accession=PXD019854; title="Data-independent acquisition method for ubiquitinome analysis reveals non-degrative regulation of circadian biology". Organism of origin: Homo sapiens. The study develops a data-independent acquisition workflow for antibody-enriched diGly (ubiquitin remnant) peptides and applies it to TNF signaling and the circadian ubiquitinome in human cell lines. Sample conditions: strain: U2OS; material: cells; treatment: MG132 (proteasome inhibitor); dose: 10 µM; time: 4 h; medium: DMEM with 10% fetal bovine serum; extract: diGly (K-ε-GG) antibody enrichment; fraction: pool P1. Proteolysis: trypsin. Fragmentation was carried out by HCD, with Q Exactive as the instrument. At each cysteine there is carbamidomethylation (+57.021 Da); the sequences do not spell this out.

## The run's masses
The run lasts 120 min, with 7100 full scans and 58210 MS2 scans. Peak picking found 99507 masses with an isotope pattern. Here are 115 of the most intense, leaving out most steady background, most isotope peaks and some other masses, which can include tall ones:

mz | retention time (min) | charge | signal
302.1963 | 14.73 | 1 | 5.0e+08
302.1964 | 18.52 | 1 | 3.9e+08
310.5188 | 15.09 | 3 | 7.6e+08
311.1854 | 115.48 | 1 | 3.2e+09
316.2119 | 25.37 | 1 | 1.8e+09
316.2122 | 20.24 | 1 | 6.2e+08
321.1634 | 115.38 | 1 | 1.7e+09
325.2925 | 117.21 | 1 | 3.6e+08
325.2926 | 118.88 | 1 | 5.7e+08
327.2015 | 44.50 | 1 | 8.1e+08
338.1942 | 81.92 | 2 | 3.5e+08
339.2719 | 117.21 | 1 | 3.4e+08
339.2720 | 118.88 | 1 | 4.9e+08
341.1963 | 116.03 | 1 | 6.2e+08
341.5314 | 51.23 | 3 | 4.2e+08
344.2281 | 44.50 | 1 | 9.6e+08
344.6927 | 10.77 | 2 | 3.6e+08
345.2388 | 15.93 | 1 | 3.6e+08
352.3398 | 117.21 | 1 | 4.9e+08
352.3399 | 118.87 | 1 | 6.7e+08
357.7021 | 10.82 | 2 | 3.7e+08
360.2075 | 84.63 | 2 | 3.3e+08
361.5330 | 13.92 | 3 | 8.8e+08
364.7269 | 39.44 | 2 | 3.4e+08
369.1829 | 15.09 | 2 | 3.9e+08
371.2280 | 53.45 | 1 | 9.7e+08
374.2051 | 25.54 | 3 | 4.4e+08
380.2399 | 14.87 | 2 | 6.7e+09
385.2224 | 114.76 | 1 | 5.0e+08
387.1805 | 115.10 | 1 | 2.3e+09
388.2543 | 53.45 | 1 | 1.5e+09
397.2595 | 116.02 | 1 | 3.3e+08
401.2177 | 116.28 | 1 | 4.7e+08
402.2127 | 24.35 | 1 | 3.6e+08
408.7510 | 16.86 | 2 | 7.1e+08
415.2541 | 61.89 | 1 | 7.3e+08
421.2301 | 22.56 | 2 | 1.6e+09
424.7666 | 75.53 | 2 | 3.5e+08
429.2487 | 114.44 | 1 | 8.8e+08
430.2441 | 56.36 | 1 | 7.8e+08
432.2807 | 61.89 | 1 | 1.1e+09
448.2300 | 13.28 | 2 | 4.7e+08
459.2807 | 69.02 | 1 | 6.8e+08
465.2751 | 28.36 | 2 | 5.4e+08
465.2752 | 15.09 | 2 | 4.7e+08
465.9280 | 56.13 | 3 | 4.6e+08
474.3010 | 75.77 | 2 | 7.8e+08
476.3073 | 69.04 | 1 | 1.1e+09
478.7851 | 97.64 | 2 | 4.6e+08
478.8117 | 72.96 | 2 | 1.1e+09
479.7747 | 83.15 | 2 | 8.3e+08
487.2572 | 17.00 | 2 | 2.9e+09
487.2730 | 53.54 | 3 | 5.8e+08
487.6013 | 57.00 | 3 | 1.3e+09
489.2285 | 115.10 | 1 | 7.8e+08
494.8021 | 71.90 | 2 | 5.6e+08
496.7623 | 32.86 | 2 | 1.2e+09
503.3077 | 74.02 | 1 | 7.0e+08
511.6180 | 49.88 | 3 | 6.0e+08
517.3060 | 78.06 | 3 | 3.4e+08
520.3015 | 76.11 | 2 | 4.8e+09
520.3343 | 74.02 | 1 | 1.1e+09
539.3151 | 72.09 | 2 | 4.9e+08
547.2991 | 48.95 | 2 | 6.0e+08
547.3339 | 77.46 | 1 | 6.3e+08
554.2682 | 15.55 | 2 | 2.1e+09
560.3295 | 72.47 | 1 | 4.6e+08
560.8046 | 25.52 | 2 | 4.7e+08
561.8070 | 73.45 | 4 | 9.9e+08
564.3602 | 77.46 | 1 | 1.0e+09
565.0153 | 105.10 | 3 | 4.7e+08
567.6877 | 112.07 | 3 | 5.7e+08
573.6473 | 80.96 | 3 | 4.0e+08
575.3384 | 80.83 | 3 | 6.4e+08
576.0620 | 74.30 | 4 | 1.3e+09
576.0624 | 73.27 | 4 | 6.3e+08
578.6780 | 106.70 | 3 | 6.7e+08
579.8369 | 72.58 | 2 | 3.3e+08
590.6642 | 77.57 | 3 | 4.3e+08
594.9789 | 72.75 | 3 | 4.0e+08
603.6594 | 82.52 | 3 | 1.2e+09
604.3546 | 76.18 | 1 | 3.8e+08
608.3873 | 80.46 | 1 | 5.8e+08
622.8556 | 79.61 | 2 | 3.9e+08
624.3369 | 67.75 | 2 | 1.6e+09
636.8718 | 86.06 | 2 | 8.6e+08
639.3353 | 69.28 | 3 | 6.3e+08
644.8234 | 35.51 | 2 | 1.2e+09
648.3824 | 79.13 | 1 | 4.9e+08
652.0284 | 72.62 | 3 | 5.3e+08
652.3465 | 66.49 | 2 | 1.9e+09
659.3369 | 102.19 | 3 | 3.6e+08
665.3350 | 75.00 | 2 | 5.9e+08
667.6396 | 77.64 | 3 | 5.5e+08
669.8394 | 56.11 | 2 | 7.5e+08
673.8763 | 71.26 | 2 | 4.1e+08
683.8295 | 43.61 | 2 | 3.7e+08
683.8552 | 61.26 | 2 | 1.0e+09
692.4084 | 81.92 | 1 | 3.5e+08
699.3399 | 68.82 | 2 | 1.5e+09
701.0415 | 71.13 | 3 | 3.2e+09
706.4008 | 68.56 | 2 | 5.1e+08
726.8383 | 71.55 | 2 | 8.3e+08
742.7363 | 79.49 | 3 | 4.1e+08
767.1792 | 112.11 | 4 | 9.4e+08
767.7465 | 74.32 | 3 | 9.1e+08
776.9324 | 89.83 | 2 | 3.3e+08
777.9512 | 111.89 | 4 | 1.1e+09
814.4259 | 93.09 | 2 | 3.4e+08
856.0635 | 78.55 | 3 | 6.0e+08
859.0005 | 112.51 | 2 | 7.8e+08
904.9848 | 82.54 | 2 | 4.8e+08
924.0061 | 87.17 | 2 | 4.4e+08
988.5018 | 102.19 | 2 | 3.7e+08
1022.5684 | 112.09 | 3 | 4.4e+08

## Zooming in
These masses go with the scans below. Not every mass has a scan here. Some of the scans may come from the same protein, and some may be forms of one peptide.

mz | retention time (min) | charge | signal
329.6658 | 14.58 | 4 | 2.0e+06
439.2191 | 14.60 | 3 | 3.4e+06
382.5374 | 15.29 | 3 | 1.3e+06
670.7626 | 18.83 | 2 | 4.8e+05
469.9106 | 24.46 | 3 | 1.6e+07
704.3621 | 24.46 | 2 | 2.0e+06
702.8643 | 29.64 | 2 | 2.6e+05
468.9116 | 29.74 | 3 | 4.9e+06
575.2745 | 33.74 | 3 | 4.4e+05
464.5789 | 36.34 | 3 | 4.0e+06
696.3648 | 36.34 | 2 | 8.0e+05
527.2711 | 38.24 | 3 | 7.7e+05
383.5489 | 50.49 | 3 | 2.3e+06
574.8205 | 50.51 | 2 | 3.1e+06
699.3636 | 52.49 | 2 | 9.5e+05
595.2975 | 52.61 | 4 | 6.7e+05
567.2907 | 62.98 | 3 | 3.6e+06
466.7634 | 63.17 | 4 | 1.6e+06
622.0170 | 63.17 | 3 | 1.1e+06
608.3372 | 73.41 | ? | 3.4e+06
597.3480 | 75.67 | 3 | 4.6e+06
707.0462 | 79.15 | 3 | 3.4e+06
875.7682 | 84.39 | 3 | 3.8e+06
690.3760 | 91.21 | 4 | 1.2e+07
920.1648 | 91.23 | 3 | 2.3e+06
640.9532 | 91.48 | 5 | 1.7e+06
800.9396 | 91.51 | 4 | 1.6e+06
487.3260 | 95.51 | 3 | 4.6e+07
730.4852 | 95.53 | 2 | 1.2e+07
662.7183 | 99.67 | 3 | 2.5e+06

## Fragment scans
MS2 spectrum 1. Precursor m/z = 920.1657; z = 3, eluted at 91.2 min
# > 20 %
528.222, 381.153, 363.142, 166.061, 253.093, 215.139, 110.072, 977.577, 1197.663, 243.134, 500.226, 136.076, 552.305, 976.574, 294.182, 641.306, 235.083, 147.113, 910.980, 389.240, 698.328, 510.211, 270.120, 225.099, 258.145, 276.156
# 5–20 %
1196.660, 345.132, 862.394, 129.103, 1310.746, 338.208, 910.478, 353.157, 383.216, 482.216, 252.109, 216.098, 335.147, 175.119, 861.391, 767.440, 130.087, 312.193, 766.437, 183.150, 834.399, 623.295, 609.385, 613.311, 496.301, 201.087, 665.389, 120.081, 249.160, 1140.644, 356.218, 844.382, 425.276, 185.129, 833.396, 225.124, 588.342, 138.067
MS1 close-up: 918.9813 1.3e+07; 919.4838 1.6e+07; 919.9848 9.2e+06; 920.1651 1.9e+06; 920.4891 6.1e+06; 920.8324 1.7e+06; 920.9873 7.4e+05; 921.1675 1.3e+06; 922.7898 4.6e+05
Top hit: ELLAEYQDLTFLTK(+114.04)QEILLAHR [90%]
From: Calcium and integrin-binding protein 1 (CIB1, Q99828)
Fragment annotation: 110.072 -> imm(H), 120.081 -> imm(F), 136.076 -> imm(Y), 175.119 -> y1, 215.139 -> a2, 225.124 -> b2-H2O, 243.134 -> b2, 338.208 -> b3-H2O, 356.218 -> b3, 383.216 -> y3, 496.301 -> y4, 609.385 -> y5

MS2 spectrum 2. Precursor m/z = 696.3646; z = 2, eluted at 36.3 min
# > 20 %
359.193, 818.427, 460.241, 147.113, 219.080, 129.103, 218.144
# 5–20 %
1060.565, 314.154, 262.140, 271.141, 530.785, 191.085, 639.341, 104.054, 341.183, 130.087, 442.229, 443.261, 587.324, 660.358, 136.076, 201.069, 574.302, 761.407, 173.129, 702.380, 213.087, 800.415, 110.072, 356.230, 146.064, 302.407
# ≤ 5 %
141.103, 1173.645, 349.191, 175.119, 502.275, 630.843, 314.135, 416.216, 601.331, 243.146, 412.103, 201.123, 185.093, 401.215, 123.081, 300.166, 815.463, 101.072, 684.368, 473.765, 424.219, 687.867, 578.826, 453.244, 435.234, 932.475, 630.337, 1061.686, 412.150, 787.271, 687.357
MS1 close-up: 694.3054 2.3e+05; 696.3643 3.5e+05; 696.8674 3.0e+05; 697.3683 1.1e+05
Top hit: MSLK(+114.04)GTTVTPDK [99%]
From: Proteasomal ubiquitin receptor ADRM1 (ADRM1, Q16186)
Fragment annotation: 104.054 -> imm(M), 129.103 -> y1-H2O, 130.087 -> y1-NH3, 147.113 -> y1, 173.129 -> internal SL-CO, 185.093 -> internal PD-CO, 191.085 -> a2, 201.069 -> b2-H2O, 201.123 -> internal SL, 213.087 -> internal PD, 219.080 -> b2, 262.140 -> y2, 300.166 -> internal K(+114.04)G, 314.135 -> internal TPD, 314.154 -> b3-H2O, 341.183 -> y3-H2O, 356.230 -> internal LK(+114.04), 359.193 -> y3, 401.215 -> internal K(+114.04)GT, 442.229 -> y4-H2O, 443.261 -> internal SLK(+114.04), 460.241 -> y4, 530.785 -> y9(2+), 574.302 -> b4, 587.324 -> y10(2+), 630.843 -> y11(2+), 660.358 -> y6, 687.357 -> p-H2O(2+), 761.407 -> y7, 800.415 -> y8-H2O, 818.427 -> y8, 1060.565 -> y9, 1173.645 -> y10

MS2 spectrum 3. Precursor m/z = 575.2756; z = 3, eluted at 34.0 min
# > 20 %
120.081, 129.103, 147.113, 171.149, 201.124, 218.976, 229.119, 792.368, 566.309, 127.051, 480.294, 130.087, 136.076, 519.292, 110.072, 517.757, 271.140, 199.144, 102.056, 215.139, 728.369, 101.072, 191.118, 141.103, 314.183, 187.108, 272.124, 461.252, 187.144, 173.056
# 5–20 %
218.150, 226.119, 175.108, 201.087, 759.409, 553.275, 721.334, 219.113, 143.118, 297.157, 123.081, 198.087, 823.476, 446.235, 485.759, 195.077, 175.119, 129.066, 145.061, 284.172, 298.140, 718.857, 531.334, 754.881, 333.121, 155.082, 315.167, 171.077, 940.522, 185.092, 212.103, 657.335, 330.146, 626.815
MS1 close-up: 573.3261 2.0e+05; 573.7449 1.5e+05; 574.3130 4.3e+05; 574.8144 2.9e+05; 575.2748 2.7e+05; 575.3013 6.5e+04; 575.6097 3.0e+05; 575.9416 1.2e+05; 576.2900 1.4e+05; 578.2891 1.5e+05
Top hit: GDVEAFAK(+114.04)AM(+15.99)QNNAK [99%]
From: Proteasomal ubiquitin receptor ADRM1 (ADRM1, Q16186)
Fragment annotation: 101.072 -> imm(Q), 102.056 -> imm(E), 120.081 -> imm(F), 129.103 -> y1-H2O, 130.087 -> y1-NH3, 145.061 -> a2, 147.113 -> y1, 173.056 -> b2, 201.124 -> y2-NH3, 218.150 -> y2, 272.124 -> b3, 314.183 -> y3-H2O, 315.167 -> y3-NH3, 446.235 -> y4, 461.252 -> internal FAK(+114.04), 485.759 -> y8-CH4SO(2+), 517.757 -> y8(2+), 553.275 -> y9(2+), 626.815 -> y10(2+), 657.335 -> y6-CH4SO, 721.334 -> y6, 728.369 -> y7-CH4SO, 792.368 -> y7

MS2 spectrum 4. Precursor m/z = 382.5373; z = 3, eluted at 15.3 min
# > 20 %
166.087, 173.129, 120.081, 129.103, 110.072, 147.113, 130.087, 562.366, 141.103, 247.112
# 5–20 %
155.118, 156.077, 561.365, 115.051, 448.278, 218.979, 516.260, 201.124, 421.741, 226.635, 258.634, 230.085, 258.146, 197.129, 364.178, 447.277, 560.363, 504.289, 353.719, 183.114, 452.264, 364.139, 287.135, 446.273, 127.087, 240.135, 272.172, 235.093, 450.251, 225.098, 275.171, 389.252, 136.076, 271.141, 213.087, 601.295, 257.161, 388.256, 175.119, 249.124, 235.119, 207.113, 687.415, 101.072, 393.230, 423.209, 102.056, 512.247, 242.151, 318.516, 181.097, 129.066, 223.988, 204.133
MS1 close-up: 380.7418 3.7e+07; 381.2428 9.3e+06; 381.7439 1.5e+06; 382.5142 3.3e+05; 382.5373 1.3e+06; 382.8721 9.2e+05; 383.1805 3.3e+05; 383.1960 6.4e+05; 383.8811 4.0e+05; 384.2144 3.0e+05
Top hit: VM(+15.99)PDGK(+114.04)IQK [90%]
From: Phenylalanine--tRNA ligase beta subunit (FARSB, Q9NSD9)
Fragment annotation: 101.072 -> imm(Q), 129.103 -> y1-H2O, 130.087 -> y1-NH3, 147.113 -> y1, 183.114 -> b2-CH4SO, 247.112 -> b2, 257.161 -> y2-H2O, 258.146 -> y2-NH3, 275.171 -> y2, 388.256 -> y3, 450.251 -> y7(2+), 687.415 -> y5

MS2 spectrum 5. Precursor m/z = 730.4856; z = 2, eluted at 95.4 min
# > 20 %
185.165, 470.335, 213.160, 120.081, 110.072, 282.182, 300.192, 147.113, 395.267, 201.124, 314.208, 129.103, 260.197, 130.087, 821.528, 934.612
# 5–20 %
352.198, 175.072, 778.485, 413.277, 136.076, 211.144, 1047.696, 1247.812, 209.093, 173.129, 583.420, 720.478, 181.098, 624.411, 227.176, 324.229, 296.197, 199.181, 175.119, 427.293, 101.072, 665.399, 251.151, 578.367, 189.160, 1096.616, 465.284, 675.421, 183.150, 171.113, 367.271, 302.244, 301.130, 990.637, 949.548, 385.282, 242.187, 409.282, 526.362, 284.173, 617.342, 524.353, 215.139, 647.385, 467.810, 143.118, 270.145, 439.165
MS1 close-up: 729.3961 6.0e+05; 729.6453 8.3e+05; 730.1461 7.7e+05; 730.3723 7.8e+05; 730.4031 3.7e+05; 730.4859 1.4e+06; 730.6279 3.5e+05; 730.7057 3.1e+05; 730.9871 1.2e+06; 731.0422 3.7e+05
Top hit: VISLLLTHLPLLK [99%]
From: Protein Smaug homolog 1 (SAMD4A, Q9UPU9)
Fragment annotation: 110.072 -> imm(H), 129.103 -> y1-H2O, 130.087 -> y1-NH3, 147.113 -> y1, 173.129 -> internal IS-CO, 183.150 -> internal LP-CO, 185.165 -> a2, 199.181 -> internal LL-CO, 201.124 -> internal IS, 211.144 -> internal LP, 213.160 -> b2, 215.139 -> internal LT, 227.176 -> internal LL, 242.187 -> y2-H2O, 251.151 -> internal HL, 260.197 -> y2, 282.182 -> b3-H2O, 296.197 -> internal ISL-H2O, 300.192 -> b3, 314.208 -> internal ISL, 324.229 -> internal LPL, 352.198 -> internal LTH, 385.282 -> a4, 395.267 -> b4-H2O, 413.277 -> b4, 427.293 -> internal ISLL, 465.284 -> internal LLTH, 467.810 -> y8(2+), 470.335 -> y4, 524.353 -> y9(2+), 526.362 -> b5, 583.420 -> y5, 624.411 -> y11(2+), 720.478 -> y6, 821.528 -> y7, 934.612 -> y8, 990.637 -> b9, 1047.696 -> y9, 1247.812 -> y11

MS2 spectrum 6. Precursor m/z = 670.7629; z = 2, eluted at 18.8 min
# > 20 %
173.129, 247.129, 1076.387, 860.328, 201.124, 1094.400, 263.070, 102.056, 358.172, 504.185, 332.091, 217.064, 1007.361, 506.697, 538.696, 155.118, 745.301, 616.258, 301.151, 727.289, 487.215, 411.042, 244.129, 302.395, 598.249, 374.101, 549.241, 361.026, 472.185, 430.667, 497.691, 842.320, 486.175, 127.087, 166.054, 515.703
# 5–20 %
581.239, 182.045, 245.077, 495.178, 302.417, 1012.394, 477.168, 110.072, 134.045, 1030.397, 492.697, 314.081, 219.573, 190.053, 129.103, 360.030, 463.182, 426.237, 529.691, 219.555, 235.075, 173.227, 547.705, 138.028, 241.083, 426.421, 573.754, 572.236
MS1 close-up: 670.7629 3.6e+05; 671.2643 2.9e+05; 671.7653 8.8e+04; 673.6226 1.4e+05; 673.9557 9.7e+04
Top hit: K(+114.04)DEEEDM(+15.99)SLD [99%]
From: Proteasomal ubiquitin receptor ADRM1 (ADRM1, Q16186)
Fragment annotation: 102.056 -> imm(E), 134.045 -> y1, 247.129 -> y2, 358.172 -> b2, 430.667 -> b6(2+), 463.182 -> y4-H2O, 487.215 -> b3, 495.178 -> b7-H2O(2+), 504.185 -> b7(2+), 538.696 -> b8-H2O(2+), 547.705 -> b8(2+), 598.249 -> b4-H2O, 616.258 -> b4, 727.289 -> b5-H2O, 745.301 -> b5, 842.320 -> b6-H2O, 860.328 -> b6, 1007.361 -> b7, 1030.397 -> b8-CH4SO, 1076.387 -> b8-H2O, 1094.400 -> b8

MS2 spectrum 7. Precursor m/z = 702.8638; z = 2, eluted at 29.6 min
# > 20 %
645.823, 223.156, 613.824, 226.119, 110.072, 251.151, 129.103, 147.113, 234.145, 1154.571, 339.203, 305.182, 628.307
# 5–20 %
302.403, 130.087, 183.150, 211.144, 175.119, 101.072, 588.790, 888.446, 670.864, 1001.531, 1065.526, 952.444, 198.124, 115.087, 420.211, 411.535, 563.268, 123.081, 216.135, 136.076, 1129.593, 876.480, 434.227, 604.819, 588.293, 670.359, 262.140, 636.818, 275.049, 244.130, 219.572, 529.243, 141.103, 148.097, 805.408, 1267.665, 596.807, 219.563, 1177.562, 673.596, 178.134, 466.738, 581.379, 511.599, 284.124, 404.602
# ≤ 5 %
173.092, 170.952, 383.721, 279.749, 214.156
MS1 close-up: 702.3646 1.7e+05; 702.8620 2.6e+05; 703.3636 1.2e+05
Top hit: HIYDTK(+114.04)LGTDK [99%]
From: Calponin-2 (CNN2, Q99439)
Fragment annotation: 110.072 -> imm(H), 129.103 -> y1-H2O, 130.087 -> y1-NH3, 136.076 -> imm(Y), 147.113 -> y1, 223.156 -> a2, 244.130 -> y2-H2O, 251.151 -> b2, 262.140 -> y2, 420.211 -> y4, 529.243 -> b4, 876.480 -> y7, 1154.571 -> y9, 1267.665 -> y10

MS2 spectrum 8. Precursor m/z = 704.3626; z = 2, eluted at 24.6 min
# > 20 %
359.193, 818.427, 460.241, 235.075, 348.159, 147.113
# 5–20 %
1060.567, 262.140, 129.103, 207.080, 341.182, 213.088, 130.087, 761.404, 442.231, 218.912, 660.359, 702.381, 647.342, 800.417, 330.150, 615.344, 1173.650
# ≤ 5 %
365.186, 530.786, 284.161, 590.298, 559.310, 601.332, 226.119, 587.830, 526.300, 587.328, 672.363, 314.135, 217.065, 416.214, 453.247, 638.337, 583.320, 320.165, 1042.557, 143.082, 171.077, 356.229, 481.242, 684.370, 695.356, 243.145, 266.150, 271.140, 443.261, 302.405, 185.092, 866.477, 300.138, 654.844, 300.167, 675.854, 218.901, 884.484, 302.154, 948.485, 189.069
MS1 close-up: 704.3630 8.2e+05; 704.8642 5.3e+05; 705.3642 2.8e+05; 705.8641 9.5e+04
Against scan 2, this peptide measures about 16.00 Da heavier. Recurring here: scan 2's y4, y6, y7, y8, y9, y9(2+), y10 and y10(2+). Moved by the same mass: that scan's b2 to 235.075, b4 to 590.298.
Top hit: M(+15.99)SLK(+114.04)GTTVTPDK [99%]
From: Proteasomal ubiquitin receptor ADRM1 (ADRM1, Q16186)
Fragment annotation: 129.103 -> y1-H2O, 130.087 -> y1-NH3, 147.113 -> y1, 171.077 -> b2-CH4SO, 185.092 -> internal PD-CO, 207.080 -> a2, 213.088 -> internal PD, 217.065 -> b2-H2O, 235.075 -> b2, 262.140 -> y2, 284.161 -> b3-CH4SO, 300.167 -> internal K(+114.04)G, 314.135 -> internal TPD, 320.165 -> a3, 330.150 -> b3-H2O, 341.182 -> y3-H2O, 348.159 -> b3, 356.229 -> internal LK(+114.04), 359.193 -> y3, 442.231 -> y4-H2O, 443.261 -> internal SLK(+114.04), 460.241 -> y4, 526.300 -> b4-CH4SO, 530.786 -> y9(2+), 559.310 -> y5, 583.320 -> b5-CH4SO, 587.328 -> y10(2+), 587.830 -> y10(2+) M+1, 590.298 -> b4, 660.359 -> y6, 672.363 -> p-CH4SO(2+), 684.370 -> b6-CH4SO, 695.356 -> p-H2O(2+), 761.404 -> y7, 800.417 -> y8-H2O, 818.427 -> y8, 884.484 -> b8-CH4SO, 948.485 -> b8, 1042.557 -> y9-H2O, 1060.567 -> y9, 1173.650 -> y10

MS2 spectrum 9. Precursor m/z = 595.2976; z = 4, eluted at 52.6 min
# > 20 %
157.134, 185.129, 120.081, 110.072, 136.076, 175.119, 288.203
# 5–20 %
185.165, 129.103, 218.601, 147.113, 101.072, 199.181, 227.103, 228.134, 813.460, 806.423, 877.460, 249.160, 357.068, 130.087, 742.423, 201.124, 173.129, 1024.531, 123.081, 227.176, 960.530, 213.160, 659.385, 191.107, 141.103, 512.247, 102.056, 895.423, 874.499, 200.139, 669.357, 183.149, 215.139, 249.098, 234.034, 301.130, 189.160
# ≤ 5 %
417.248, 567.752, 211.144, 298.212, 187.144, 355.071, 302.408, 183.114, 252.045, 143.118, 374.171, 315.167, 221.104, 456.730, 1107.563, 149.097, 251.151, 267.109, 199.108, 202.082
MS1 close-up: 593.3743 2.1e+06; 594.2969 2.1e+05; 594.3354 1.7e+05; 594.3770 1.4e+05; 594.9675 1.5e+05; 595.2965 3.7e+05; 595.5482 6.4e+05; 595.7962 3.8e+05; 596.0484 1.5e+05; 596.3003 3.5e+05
Top hit: ALLVQHESSNQM(+15.99)FAM(+15.99)K(+114.04)EIR [99%]
From: Serine/threonine-protein kinase Nek3 (NEK3, P51956)
Fragment annotation: 101.072 -> imm(Q), 102.056 -> imm(E), 110.072 -> imm(H), 120.081 -> imm(F), 157.134 -> a2, 175.119 -> y1, 185.129 -> b2, 185.165 -> internal LV-CO, 199.181 -> internal LL-CO, 200.139 -> internal VQ-CO, 202.082 -> internal SN, 213.160 -> internal LV, 227.176 -> internal LL, 228.134 -> internal VQ, 249.098 -> internal HE-H2O, 267.109 -> internal HE, 288.203 -> y2, 298.212 -> b3, 417.248 -> y3, 659.385 -> y4, 742.423 -> y5-CH4SO, 806.423 -> y5, 813.460 -> y6-CH4SO, 877.460 -> y6, 960.530 -> y7-CH4SO, 1024.531 -> y7, 1107.563 -> y8-CH4SO

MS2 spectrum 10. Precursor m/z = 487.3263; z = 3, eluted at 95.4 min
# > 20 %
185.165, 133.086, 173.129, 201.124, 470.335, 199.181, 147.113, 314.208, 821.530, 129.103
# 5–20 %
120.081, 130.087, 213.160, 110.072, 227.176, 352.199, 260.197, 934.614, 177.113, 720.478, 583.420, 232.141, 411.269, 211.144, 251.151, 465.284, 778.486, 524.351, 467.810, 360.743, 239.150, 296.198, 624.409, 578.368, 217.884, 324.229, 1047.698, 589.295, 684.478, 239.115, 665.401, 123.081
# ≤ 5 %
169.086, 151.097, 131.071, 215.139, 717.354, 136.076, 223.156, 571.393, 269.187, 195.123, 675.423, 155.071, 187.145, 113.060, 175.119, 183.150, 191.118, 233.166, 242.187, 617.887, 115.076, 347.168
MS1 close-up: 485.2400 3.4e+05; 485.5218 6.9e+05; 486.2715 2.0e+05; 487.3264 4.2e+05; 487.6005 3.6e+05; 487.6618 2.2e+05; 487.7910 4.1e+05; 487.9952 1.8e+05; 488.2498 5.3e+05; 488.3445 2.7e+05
Same neutral mass as scan 5, at another charge and at about the same time. Recurring here: scan 5's y5, y6, y7, y8, y8(2+), y9, y9(2+) and y11(2+).
Top hit: VISLLLTHLPLLK [99%]
From: Protein Smaug homolog 1 (SAMD4A, Q9UPU9)
Fragment annotation: 110.072 -> imm(H), 129.103 -> y1-H2O, 130.087 -> y1-NH3, 147.113 -> y1, 173.129 -> internal IS-CO, 183.150 -> internal LP-CO, 185.165 -> a2, 187.145 -> y3(2+), 199.181 -> internal LL-CO, 201.124 -> internal IS, 211.144 -> internal LP, 213.160 -> b2, 215.139 -> internal LT, 223.156 -> internal HL-CO, 227.176 -> internal LL, 239.115 -> internal TH, 242.187 -> y2-H2O, 251.151 -> internal HL, 260.197 -> y2, 296.198 -> internal ISL-H2O, 314.208 -> internal ISL, 324.229 -> internal LPL, 352.199 -> internal LTH, 360.743 -> y6(2+), 411.269 -> y7(2+), 465.284 -> internal LLTH, 467.810 -> y8(2+), 470.335 -> y4, 524.351 -> y9(2+), 583.420 -> y5, 624.409 -> y11(2+), 720.478 -> y6, 821.530 -> y7, 934.614 -> y8, 1047.698 -> y9

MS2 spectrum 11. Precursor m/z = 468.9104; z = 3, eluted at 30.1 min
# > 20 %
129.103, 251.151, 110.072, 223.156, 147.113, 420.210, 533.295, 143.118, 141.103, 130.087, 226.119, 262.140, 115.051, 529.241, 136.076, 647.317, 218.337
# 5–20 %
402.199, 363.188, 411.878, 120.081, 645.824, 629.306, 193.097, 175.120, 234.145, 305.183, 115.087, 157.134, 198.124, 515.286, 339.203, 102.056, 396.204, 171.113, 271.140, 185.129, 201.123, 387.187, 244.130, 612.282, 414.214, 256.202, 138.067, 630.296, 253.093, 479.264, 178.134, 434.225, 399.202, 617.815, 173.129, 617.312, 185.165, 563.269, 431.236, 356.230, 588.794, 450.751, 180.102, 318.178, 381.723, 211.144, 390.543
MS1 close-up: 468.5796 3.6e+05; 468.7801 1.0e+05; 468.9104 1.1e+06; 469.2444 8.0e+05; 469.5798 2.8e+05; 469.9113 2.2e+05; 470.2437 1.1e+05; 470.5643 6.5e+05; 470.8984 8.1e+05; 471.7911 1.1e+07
The same neutral mass as scan 7, in a different charge state and at about the same time. Recurring here: that scan's b2, b4, y1, y2 and y4.
Top hit: HIYDTK(+114.04)LGTDK [99%]
From: Calponin-2 (CNN2, Q99439)
Fragment annotation: 110.072 -> imm(H), 129.103 -> y1-H2O, 130.087 -> y1-NH3, 136.076 -> imm(Y), 143.118 -> internal LG-CO, 147.113 -> y1, 171.113 -> internal LG, 223.156 -> a2, 244.130 -> y2-H2O, 251.151 -> b2, 262.140 -> y2, 356.230 -> internal K(+114.04)L, 363.188 -> y3, 387.187 -> internal LGTD, 396.204 -> b3-H2O, 402.199 -> y4-H2O, 414.214 -> b3, 420.210 -> y4, 515.286 -> y5-H2O, 529.241 -> b4, 533.295 -> y5, 612.282 -> b5-H2O

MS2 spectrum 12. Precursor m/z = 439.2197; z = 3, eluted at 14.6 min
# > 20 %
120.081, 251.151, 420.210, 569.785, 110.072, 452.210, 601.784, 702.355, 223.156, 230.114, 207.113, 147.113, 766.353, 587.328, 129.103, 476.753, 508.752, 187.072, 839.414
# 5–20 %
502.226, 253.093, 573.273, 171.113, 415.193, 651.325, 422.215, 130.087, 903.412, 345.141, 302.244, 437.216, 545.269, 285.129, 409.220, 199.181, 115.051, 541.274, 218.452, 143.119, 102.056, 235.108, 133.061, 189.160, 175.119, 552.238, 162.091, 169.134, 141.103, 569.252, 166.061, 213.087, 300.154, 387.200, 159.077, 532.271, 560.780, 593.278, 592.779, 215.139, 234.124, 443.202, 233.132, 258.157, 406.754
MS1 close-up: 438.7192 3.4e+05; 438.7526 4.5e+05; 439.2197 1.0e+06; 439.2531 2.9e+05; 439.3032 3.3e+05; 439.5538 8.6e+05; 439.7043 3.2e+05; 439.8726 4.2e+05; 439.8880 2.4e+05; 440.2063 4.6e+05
Top hit: LGEIHDSK(+114.04)M(+15.99)R [99%]
From: Phosphatidylinositol 3-kinase regulatory subunit gamma (PIK3R3, Q92569)
Fragment annotation: 102.056 -> imm(E), 110.072 -> imm(H), 143.119 -> a2, 171.113 -> b2, 175.119 -> y1, 258.157 -> y2-CH4SO, 300.154 -> b3, 420.210 -> y6-CH4SO(2+), 437.216 -> internal GEIH, 443.202 -> y6-H2O(2+), 452.210 -> y6(2+), 476.753 -> y7-CH4SO(2+), 508.752 -> y7(2+), 541.274 -> y8-CH4SO(2+), 569.785 -> y9-CH4SO(2+), 573.273 -> y8(2+), 587.328 -> y4-CH4SO, 592.779 -> y9-H2O(2+), 593.278 -> y9-H2O(2+) M+1, 601.784 -> y9(2+), 651.325 -> y4, 702.355 -> y5-CH4SO, 766.353 -> y5, 839.414 -> y6-CH4SO, 903.412 -> y6

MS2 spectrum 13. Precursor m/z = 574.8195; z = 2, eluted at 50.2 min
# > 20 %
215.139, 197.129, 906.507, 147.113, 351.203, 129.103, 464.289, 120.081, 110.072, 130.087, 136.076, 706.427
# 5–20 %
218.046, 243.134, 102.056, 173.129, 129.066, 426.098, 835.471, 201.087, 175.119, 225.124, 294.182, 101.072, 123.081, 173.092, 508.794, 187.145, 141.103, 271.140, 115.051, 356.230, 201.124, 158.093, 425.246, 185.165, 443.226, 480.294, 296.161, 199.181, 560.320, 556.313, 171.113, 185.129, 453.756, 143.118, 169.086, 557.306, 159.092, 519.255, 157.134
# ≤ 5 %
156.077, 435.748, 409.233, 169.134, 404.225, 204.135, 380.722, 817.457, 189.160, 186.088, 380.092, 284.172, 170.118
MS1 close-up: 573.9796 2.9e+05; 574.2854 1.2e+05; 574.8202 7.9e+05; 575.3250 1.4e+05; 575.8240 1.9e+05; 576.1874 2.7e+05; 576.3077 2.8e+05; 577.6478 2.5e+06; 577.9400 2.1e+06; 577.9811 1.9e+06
Top hit: EIAEK(+114.04)LGFK [99%]
From: NADH dehydrogenase [ubiquinone] 1 alpha subcomplex subunit 10, mitochondrial (NDUFA10, O95299)
Fragment annotation: 102.056 -> a1, 120.081 -> imm(F), 129.103 -> y1-H2O, 130.087 -> y1-NH3, 143.118 -> internal LG-CO, 147.113 -> y1, 157.134 -> internal IA-CO, 171.113 -> internal LG, 173.092 -> internal AE-CO, 185.129 -> internal IA, 201.087 -> internal AE, 215.139 -> a2, 225.124 -> b2-H2O, 243.134 -> b2, 294.182 -> y2, 296.161 -> b3-H2O, 351.203 -> y3, 356.230 -> internal K(+114.04)L, 409.233 -> y6-H2O(2+), 443.226 -> internal AEK(+114.04), 453.756 -> y7(2+), 464.289 -> y4, 556.313 -> internal IAEK(+114.04), 560.320 -> internal K(+114.04)LGF, 706.427 -> y5, 817.457 -> y6-H2O, 835.471 -> y6, 906.507 -> y7

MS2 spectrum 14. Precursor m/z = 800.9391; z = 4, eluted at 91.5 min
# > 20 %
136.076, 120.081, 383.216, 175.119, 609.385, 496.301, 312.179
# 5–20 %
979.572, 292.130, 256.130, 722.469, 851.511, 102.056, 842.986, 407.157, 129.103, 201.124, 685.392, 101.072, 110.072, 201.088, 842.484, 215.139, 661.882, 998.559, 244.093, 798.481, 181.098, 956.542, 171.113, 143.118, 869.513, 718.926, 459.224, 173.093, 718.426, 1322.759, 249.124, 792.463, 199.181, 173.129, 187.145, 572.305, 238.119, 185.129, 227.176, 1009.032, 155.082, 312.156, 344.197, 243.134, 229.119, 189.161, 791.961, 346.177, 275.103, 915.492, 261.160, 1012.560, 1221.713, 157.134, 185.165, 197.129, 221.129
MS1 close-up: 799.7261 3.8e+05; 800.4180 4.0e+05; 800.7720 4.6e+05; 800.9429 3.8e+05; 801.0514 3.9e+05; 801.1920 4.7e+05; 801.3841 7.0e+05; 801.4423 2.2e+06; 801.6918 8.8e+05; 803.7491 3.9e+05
Relative to scan 1, the neutral mass is about 442.25 Da heavier. Shared peaks include that scan's y1, y3, y4 and y5. Shifted by that mass: scan 1's b2 to 685.392 (b5 here), b3 to 798.481 (b6 here).
Top hit: LSK(+114.04)ELLAEYQDLTFLTK(+114.04)QEILLAHR [85%]
From: Calcium and integrin-binding protein 1 (CIB1, Q99828)
Fragment annotation: 101.072 -> imm(Q), 102.056 -> imm(E), 110.072 -> imm(H), 120.081 -> imm(F), 136.076 -> imm(Y), 157.134 -> internal LA-CO, 173.093 -> internal AE-CO, 173.129 -> a2, 175.119 -> y1, 185.129 -> internal LA, 187.145 -> internal LT-CO, 197.129 -> internal LT-H2O, 199.181 -> internal LL-CO, 201.088 -> internal AE, 201.124 -> b2, 215.139 -> internal LT, 221.129 -> internal TF-CO, 227.176 -> internal LL, 229.119 -> internal DL, 243.134 -> internal EL, 244.093 -> internal QD, 249.124 -> internal TF, 261.160 -> internal FL, 292.130 -> internal YQ, 312.179 -> y2, 344.197 -> internal TK(+114.04), 383.216 -> y3, 407.157 -> internal YQD, 459.224 -> internal SK(+114.04)E, 496.301 -> y4, 572.305 -> b4, 609.385 -> y5, 661.882 -> y10(2+), 685.392 -> b5, 718.426 -> y11(2+), 718.926 -> y11(2+) M+1, 722.469 -> y6, 791.961 -> y12(2+), 792.463 -> y12(2+) M+1, 798.481 -> b6, 842.484 -> y13(2+), 842.986 -> y13(2+) M+1, 851.511 -> y7, 869.513 -> b7, 956.542 -> y15(2+), 979.572 -> y8, 998.559 -> b8, 1221.713 -> y9, 1322.759 -> y10

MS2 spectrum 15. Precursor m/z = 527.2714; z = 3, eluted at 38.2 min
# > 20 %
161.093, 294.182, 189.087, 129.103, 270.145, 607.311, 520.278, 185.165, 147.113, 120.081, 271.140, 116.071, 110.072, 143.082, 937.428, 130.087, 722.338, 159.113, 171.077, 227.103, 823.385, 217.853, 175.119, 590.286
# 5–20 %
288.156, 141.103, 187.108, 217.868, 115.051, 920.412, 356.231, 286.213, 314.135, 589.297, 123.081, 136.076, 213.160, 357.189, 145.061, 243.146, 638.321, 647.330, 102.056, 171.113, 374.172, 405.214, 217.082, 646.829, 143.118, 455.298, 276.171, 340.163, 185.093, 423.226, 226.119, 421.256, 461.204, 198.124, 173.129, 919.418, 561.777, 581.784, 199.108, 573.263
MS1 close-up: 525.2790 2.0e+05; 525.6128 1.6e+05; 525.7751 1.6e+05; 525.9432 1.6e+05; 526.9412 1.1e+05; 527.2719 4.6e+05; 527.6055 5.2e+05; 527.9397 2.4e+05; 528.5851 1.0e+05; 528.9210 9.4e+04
Top hit: TSVIK(+114.04)NTDSPEFK [99%]
From: Coiled-coil and C2 domain-containing protein 1A (CC2D1A, Q6P1N0)
Fragment annotation: 102.056 -> imm(E), 120.081 -> imm(F), 129.103 -> y1-H2O, 130.087 -> y1-NH3, 147.113 -> y1, 159.113 -> internal SV-CO, 161.093 -> a2, 171.077 -> b2-H2O, 185.093 -> internal SP, 185.165 -> internal VI-CO, 187.108 -> internal SV, 189.087 -> b2, 199.108 -> internal PE-CO, 213.160 -> internal VI, 217.082 -> internal TD, 227.103 -> internal PE, 270.145 -> b3-H2O, 276.171 -> y2-H2O, 288.156 -> b3, 294.182 -> y2, 314.135 -> internal SPE, 356.231 -> internal IK(+114.04), 357.189 -> internal K(+114.04)N, 374.172 -> internal PEF, 405.214 -> y3-H2O, 423.226 -> y3, 455.298 -> internal VIK(+114.04), 461.204 -> internal SPEF, 520.278 -> y4, 573.263 -> internal K(+114.04)NTD, 589.297 -> y5-H2O, 590.286 -> y9(2+), 607.311 -> y5, 638.321 -> y10-NH3(2+), 646.829 -> y10(2+), 647.330 -> y10(2+) M+1, 722.338 -> y6, 823.385 -> y7, 919.418 -> y8-H2O, 937.428 -> y8

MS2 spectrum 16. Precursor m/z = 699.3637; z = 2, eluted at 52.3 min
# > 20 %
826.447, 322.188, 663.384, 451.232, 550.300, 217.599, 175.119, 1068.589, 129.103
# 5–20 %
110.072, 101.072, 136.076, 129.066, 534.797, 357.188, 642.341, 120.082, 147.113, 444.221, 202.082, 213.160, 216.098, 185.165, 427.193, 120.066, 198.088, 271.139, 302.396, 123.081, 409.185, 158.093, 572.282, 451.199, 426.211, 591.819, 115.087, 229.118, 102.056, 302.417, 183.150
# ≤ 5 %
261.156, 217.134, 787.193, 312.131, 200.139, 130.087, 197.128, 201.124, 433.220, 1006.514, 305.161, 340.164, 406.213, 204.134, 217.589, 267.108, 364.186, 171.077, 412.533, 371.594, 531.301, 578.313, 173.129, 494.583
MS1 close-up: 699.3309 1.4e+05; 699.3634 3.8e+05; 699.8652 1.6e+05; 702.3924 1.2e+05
Top hit: GASNK(+114.04)YLVEFR [99%]
From: Proteasomal ubiquitin receptor ADRM1 (ADRM1, Q16186)
Fragment annotation: 101.072 -> a2, 102.056 -> imm(E), 120.082 -> imm(F), 129.066 -> b2, 136.076 -> imm(Y), 158.093 -> y1-NH3, 175.119 -> y1, 185.165 -> internal LV-CO, 198.088 -> b3-H2O, 201.124 -> internal VE-CO, 202.082 -> internal SN, 213.160 -> internal LV, 216.098 -> b3, 229.118 -> internal VE, 305.161 -> y2-NH3, 312.131 -> b4-H2O, 322.188 -> y2, 357.188 -> internal NK(+114.04), 406.213 -> internal K(+114.04)Y, 426.211 -> internal SNK(+114.04)-H2O, 433.220 -> y3-H2O, 444.221 -> internal SNK(+114.04), 451.232 -> y3, 534.797 -> y7(2+), 550.300 -> y4, 572.282 -> b5, 591.819 -> y8(2+), 663.384 -> y5, 826.447 -> y6, 1068.589 -> y7

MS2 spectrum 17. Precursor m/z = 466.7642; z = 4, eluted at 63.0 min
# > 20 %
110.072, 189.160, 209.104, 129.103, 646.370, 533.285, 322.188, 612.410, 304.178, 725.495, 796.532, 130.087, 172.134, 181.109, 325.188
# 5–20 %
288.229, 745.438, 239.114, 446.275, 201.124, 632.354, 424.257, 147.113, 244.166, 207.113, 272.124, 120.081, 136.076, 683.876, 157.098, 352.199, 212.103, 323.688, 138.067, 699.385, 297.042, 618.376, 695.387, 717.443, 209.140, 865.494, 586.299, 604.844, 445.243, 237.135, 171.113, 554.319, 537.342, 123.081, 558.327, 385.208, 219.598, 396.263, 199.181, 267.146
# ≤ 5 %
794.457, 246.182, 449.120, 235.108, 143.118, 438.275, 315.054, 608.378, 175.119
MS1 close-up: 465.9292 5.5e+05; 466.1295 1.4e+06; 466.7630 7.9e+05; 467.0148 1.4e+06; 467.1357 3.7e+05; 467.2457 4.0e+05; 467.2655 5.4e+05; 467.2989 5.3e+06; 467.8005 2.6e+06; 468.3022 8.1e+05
Top hit: LGVDISATK(+114.04)AVHISNPK [99%]
From: Phenylalanine--tRNA ligase beta subunit (FARSB, Q9NSD9)
Fragment annotation: 110.072 -> imm(H), 129.103 -> y1-H2O, 130.087 -> y1-NH3, 143.118 -> a2, 147.113 -> y1, 171.113 -> b2, 244.166 -> y2, 272.124 -> internal GVD, 385.208 -> b4, 445.243 -> y4, 554.319 -> y9(2+), 558.327 -> y5, 604.844 -> y10(2+), 683.876 -> y12(2+), 695.387 -> y6, 794.457 -> y7, 865.494 -> y8

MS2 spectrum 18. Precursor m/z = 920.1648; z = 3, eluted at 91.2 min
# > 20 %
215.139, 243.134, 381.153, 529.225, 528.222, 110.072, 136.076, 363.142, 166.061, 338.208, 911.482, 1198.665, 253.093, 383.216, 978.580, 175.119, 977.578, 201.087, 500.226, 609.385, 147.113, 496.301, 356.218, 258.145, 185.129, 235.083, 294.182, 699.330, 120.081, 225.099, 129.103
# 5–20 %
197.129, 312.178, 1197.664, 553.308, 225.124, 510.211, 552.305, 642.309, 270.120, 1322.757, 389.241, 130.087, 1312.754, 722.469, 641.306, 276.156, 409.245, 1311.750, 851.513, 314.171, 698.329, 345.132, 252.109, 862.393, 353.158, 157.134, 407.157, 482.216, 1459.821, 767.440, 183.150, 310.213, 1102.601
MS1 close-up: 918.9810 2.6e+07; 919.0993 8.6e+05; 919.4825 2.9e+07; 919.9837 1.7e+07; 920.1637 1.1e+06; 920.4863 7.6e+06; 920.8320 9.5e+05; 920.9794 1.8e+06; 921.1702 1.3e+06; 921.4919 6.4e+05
The same precursor as scan 1 and at about the same time. Shared peaks include that scan's b2, b3, y1, y3, y4 and y5.
Top hit: ELLAEYQDLTFLTK(+114.04)QEILLAHR [90%]
From: Calcium and integrin-binding protein 1 (CIB1, Q99828)
Fragment annotation: 110.072 -> imm(H), 120.081 -> imm(F), 136.076 -> imm(Y), 175.119 -> y1, 215.139 -> a2, 225.124 -> b2-H2O, 243.134 -> b2, 312.178 -> y2, 314.171 -> internal LAE, 338.208 -> b3-H2O, 356.218 -> b3, 383.216 -> y3, 407.157 -> internal YQD, 409.245 -> b4-H2O, 496.301 -> y4, 609.385 -> y5, 722.469 -> y6, 851.513 -> y7, 1322.757 -> y10

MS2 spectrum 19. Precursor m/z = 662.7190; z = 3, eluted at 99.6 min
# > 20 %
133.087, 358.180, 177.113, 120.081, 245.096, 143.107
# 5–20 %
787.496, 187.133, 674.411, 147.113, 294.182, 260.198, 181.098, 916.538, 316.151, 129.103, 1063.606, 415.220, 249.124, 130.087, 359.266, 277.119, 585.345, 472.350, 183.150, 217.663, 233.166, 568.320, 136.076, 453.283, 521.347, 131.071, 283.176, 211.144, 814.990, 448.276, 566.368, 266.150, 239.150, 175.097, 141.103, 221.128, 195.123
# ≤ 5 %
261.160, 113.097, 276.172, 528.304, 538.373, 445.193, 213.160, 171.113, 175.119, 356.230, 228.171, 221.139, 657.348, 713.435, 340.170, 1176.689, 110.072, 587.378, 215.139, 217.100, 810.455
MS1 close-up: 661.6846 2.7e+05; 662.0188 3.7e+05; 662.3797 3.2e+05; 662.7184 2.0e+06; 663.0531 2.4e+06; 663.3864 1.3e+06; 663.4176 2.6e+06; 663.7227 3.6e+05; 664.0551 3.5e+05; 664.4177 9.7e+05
Top hit: M(+15.99)PLPLK(+114.04)LFEISDIVIK [99%]
From: Phenylalanine--tRNA ligase beta subunit (FARSB, Q9NSD9)
Fragment annotation: 120.081 -> imm(F), 129.103 -> y1-H2O, 130.087 -> y1-NH3, 147.113 -> y1, 181.098 -> b2-CH4SO, 217.100 -> a2, 245.096 -> b2, 260.198 -> y2, 294.182 -> b3-CH4SO, 316.151 -> internal ISD, 340.170 -> b3-H2O, 358.180 -> b3, 359.266 -> y3, 415.220 -> internal SDIV, 445.193 -> internal EISD, 453.283 -> internal PLK(+114.04), 472.350 -> y4, 566.368 -> internal LPLK(+114.04), 568.320 -> b5, 587.378 -> y5, 674.411 -> y6, 713.435 -> internal PLK(+114.04)LF, 787.496 -> y7, 810.455 -> b6, 814.990 -> y13(2+), 916.538 -> y8, 1063.606 -> y9, 1176.689 -> y10

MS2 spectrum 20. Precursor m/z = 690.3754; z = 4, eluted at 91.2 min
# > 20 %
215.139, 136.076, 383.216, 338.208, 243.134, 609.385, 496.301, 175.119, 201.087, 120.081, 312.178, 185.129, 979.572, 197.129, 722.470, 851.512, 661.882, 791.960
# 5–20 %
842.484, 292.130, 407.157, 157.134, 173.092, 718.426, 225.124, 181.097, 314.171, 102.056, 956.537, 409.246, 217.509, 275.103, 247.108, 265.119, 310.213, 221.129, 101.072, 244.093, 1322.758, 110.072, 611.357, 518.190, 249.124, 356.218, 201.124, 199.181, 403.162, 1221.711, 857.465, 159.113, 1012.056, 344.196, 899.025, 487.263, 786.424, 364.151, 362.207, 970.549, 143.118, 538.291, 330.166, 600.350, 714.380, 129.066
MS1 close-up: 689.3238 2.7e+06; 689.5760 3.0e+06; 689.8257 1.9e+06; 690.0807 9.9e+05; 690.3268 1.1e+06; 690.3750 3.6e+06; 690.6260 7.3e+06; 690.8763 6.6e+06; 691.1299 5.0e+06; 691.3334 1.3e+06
The same neutral mass as scan 18, at another charge and at about the same time. Shared peaks include that scan's y1, y2, y3, y4, y5, y6, y7 and y10.
Top hit: ELLAEYQDLTFLTK(+114.04)QEILLAHR [99%]
From: Calcium and integrin-binding protein 1 (CIB1, Q99828)
Fragment annotation: 101.072 -> imm(Q), 102.056 -> a1, 110.072 -> imm(H), 120.081 -> imm(F), 136.076 -> imm(Y), 157.134 -> internal LA-CO, 173.092 -> internal AE-CO, 175.119 -> y1, 185.129 -> internal LA, 201.087 -> internal AE, 215.139 -> a2, 221.129 -> internal TF-CO, 225.124 -> b2-H2O, 243.134 -> b2, 244.093 -> internal QD, 249.124 -> internal TF, 292.130 -> internal YQ, 312.178 -> y2, 314.171 -> internal LAE, 330.166 -> internal DLT, 338.208 -> b3-H2O, 344.196 -> internal TK(+114.04), 356.218 -> b3, 362.207 -> internal LTF, 364.151 -> internal AEY, 383.216 -> y3, 407.157 -> internal YQD, 409.246 -> b4-H2O, 496.301 -> y4, 538.291 -> b5-H2O, 609.385 -> y5, 611.357 -> y9(2+), 661.882 -> y10(2+), 718.426 -> y11(2+), 722.470 -> y6, 791.960 -> y12(2+), 842.484 -> y13(2+), 851.512 -> y7, 899.025 -> y14(2+), 956.537 -> y15(2+), 979.572 -> y8, 1012.056 -> y16-NH3(2+), 1221.711 -> y9, 1322.758 -> y10
Another precursor seems to contribute: ANEFHDVNCEVVAVSVDSHFSHLAWINTPR, 5+, precursor 690.93. Ions: 487.263 -> y4, 600.350 -> y5, 786.424 -> y6, 857.465 -> y7, 970.549 -> y8

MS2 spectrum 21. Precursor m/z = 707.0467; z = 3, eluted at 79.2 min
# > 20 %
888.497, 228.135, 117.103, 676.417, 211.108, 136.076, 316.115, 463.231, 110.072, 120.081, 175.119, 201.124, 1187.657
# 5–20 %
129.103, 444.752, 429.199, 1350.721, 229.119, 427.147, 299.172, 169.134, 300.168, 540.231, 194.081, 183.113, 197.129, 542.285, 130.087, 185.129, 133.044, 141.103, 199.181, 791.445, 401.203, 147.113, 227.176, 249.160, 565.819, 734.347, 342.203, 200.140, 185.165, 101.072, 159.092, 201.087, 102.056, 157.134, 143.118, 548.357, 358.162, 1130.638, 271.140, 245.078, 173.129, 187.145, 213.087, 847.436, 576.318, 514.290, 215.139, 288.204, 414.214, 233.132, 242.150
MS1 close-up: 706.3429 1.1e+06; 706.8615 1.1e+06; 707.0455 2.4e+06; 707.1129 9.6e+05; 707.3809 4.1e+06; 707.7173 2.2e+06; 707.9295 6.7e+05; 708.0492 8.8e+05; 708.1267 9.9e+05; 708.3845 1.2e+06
Top hit: VQAEDLLYGK(+114.04)PDGAFLIR [99%]
From: Phosphatidylinositol 3-kinase regulatory subunit gamma (PIK3R3, Q92569)
Fragment annotation: 101.072 -> imm(Q), 102.056 -> imm(E), 120.081 -> imm(F), 136.076 -> imm(Y), 175.119 -> y1, 199.181 -> internal LL-CO, 200.140 -> a2, 201.087 -> internal AE, 201.124 -> internal DL-CO, 211.108 -> b2-NH3, 213.087 -> internal PD, 227.176 -> internal LL, 228.135 -> b2, 229.119 -> internal DL, 245.078 -> internal ED, 288.204 -> y2, 299.172 -> b3, 300.168 -> internal GK(+114.04), 316.115 -> internal AED, 342.203 -> internal DLL, 358.162 -> internal EDL, 429.199 -> internal AEDL, 444.752 -> y8(2+), 463.231 -> internal YGK(+114.04), 548.357 -> y4, 565.819 -> y9(2+), 576.318 -> internal LYGK(+114.04), 676.417 -> y6, 791.445 -> y7, 888.497 -> y8, 1130.638 -> y9, 1187.657 -> y10, 1350.721 -> y11

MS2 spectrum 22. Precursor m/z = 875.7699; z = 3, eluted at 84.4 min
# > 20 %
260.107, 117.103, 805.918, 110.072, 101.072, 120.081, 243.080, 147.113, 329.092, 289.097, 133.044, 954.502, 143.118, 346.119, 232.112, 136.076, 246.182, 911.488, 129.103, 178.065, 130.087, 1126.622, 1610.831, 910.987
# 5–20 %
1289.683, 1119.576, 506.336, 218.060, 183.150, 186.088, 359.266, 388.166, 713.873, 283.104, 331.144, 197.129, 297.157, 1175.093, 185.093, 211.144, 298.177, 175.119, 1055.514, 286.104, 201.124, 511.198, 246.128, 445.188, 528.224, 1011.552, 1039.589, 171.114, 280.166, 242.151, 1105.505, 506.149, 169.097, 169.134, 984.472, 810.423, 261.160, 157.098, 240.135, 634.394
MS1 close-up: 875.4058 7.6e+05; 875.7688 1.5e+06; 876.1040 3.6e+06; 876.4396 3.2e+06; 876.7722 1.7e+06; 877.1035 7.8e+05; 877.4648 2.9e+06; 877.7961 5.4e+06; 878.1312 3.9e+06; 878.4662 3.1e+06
Top hit: VCQGCISPLPSHYSYELQFLVK [99%]
From: Serine/threonine-protein kinase Nek3 (NEK3, P51956)
Fragment annotation: 101.072 -> imm(Q), 110.072 -> imm(H), 120.081 -> imm(F), 129.103 -> y1-H2O, 130.087 -> y1-NH3, 133.044 -> imm(C(cam)), 136.076 -> imm(Y), 147.113 -> y1, 157.098 -> internal SP-CO, 183.150 -> internal PL-CO, 185.093 -> internal SP, 186.088 -> internal QG, 201.124 -> internal IS, 211.144 -> internal PL, 218.060 -> internal GC, 232.112 -> a2, 242.151 -> internal LQ, 246.182 -> y2, 260.107 -> b2, 261.160 -> internal FL, 280.166 -> internal ISP-H2O, 289.097 -> internal CQ, 298.177 -> internal ISP, 331.144 -> internal GCI, 346.119 -> internal CQG, 359.266 -> y3, 388.166 -> b3, 445.188 -> b4, 506.149 -> internal CQGC, 506.336 -> y4, 634.394 -> y5, 713.873 -> y11(2+), 805.918 -> y13(2+), 910.987 -> y15(2+), 911.488 -> y15(2+) M+1, 954.502 -> y16(2+), 1039.589 -> y8, 1119.576 -> y19(2+), 1126.622 -> y9, 1175.093 -> y20-NH3(2+), 1289.683 -> y10, 1610.831 -> y13

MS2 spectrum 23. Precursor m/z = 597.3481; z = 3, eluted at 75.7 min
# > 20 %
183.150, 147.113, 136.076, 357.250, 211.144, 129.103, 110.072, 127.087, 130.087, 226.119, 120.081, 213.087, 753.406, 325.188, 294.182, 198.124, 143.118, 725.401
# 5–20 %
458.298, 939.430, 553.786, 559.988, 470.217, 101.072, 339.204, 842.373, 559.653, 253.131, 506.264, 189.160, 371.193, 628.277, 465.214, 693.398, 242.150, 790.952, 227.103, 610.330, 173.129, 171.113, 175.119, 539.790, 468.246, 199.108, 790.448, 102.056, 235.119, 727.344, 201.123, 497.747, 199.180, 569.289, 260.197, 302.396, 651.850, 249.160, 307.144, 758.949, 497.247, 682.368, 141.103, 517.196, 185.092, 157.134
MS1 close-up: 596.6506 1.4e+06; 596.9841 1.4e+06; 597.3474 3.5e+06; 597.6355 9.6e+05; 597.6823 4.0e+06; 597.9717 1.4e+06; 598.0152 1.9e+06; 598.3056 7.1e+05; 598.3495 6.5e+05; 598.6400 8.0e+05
Top hit: IPLQELHQM(+15.99)ILTPIK [99%]
From: Protein Smaug homolog 1 (SAMD4A, Q9UPU9)
Fragment annotation: 101.072 -> imm(Q), 102.056 -> imm(E), 110.072 -> imm(H), 129.103 -> y1-H2O, 130.087 -> y1-NH3, 147.113 -> y1, 183.150 -> a2, 211.144 -> b2, 260.197 -> y2, 339.204 -> internal PLQ, 357.250 -> y3, 371.193 -> internal LQE, 458.298 -> y4, 468.246 -> internal PLQE, 553.786 -> b9(2+), 559.653 -> y14(3+), 559.988 -> y14(3+) M+1, 610.330 -> b10(2+), 790.448 -> y13(2+), 790.952 -> y13(2+) M+1
Another precursor seems to contribute: GFGHIGIAVPDVYSACK, 3+, precursor 597.64. Ions: 307.144 -> y2, 465.214 -> y4, 628.277 -> y5, 682.368 -> b7, 727.344 -> y6, 753.406 -> b8, 842.373 -> y7, 939.430 -> y8

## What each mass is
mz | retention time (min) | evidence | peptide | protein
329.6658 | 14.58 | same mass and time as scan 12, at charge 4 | LGEIHDSK(+114.04)M(+15.99)R | PIK3R3
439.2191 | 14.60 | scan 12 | LGEIHDSK(+114.04)M(+15.99)R | PIK3R3
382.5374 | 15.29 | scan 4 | VM(+15.99)PDGK(+114.04)IQK | FARSB
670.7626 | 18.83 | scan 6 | K(+114.04)DEEEDM(+15.99)SLD | ADRM1
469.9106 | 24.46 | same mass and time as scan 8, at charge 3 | M(+15.99)SLK(+114.04)GTTVTPDK | ADRM1
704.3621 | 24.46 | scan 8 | M(+15.99)SLK(+114.04)GTTVTPDK | ADRM1
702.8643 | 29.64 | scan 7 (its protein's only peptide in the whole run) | HIYDTK(+114.04)LGTDK | CNN2 (rests on one peptide)
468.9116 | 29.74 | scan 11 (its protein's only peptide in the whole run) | HIYDTK(+114.04)LGTDK | CNN2 (rests on one peptide)
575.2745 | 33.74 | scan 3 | GDVEAFAK(+114.04)AM(+15.99)QNNAK | ADRM1
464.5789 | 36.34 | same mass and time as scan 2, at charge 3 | MSLK(+114.04)GTTVTPDK | ADRM1
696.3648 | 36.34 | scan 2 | MSLK(+114.04)GTTVTPDK | ADRM1
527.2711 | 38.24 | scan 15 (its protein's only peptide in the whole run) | TSVIK(+114.04)NTDSPEFK | CC2D1A (rests on one peptide)
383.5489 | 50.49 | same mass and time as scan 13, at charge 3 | EIAEK(+114.04)LGFK | NDUFA10
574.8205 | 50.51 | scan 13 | EIAEK(+114.04)LGFK | NDUFA10
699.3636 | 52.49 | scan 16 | GASNK(+114.04)YLVEFR | ADRM1
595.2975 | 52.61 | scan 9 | ALLVQHESSNQM(+15.99)FAM(+15.99)K(+114.04)EIR | NEK3
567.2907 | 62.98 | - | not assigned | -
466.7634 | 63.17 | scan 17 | LGVDISATK(+114.04)AVHISNPK | FARSB
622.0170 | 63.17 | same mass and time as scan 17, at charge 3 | LGVDISATK(+114.04)AVHISNPK | FARSB
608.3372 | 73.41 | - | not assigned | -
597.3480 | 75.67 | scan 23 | IPLQELHQM(+15.99)ILTPIK | SAMD4A
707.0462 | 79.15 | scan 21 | VQAEDLLYGK(+114.04)PDGAFLIR | PIK3R3
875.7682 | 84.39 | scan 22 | VCQGCISPLPSHYSYELQFLVK | NEK3
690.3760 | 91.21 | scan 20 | ELLAEYQDLTFLTK(+114.04)QEILLAHR | CIB1
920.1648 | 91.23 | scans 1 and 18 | ELLAEYQDLTFLTK(+114.04)QEILLAHR | CIB1
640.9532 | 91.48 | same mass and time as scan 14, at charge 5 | LSK(+114.04)ELLAEYQDLTFLTK(+114.04)QEILLAHR | CIB1
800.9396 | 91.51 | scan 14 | LSK(+114.04)ELLAEYQDLTFLTK(+114.04)QEILLAHR | CIB1
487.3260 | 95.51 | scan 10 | VISLLLTHLPLLK | SAMD4A
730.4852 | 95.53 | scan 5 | VISLLLTHLPLLK | SAMD4A
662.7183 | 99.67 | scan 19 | M(+15.99)PLPLK(+114.04)LFEISDIVIK | FARSB

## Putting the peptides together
- Scans 1, 14, 18 and 20: 2 peptides of Calcium and integrin-binding protein 1 (CIB1, Q99828). These scans cover residues 8-32 of its 191 residues.
- Scans 2, 3, 6, 8 and 16: 4 peptides of Proteasomal ubiquitin receptor ADRM1 (ADRM1, Q16186). These scans cover residues 17-27, 31-42, 372-386 and 398-407 of its 407 residues.
- Scans 4, 17 and 19: 3 peptides of Phenylalanine--tRNA ligase beta subunit (FARSB, Q9NSD9). These scans cover residues 99-107, 427-443 and 468-483 of its 589 residues.
- Scans 5, 10 and 23: 2 peptides of Protein Smaug homolog 1 (SAMD4A, Q9UPU9). These scans cover residues 79-91 and 402-416 of its 718 residues.
- Scans 9 and 22: 2 peptides of Serine/threonine-protein kinase Nek3 (NEK3, P51956). These scans cover residues 18-36 and 214-235 of its 506 residues.
- Scans 12 and 21: 2 peptides of Phosphatidylinositol 3-kinase regulatory subunit gamma (PIK3R3, Q92569). These scans cover residues 267-276 and 366-383 of its 461 residues.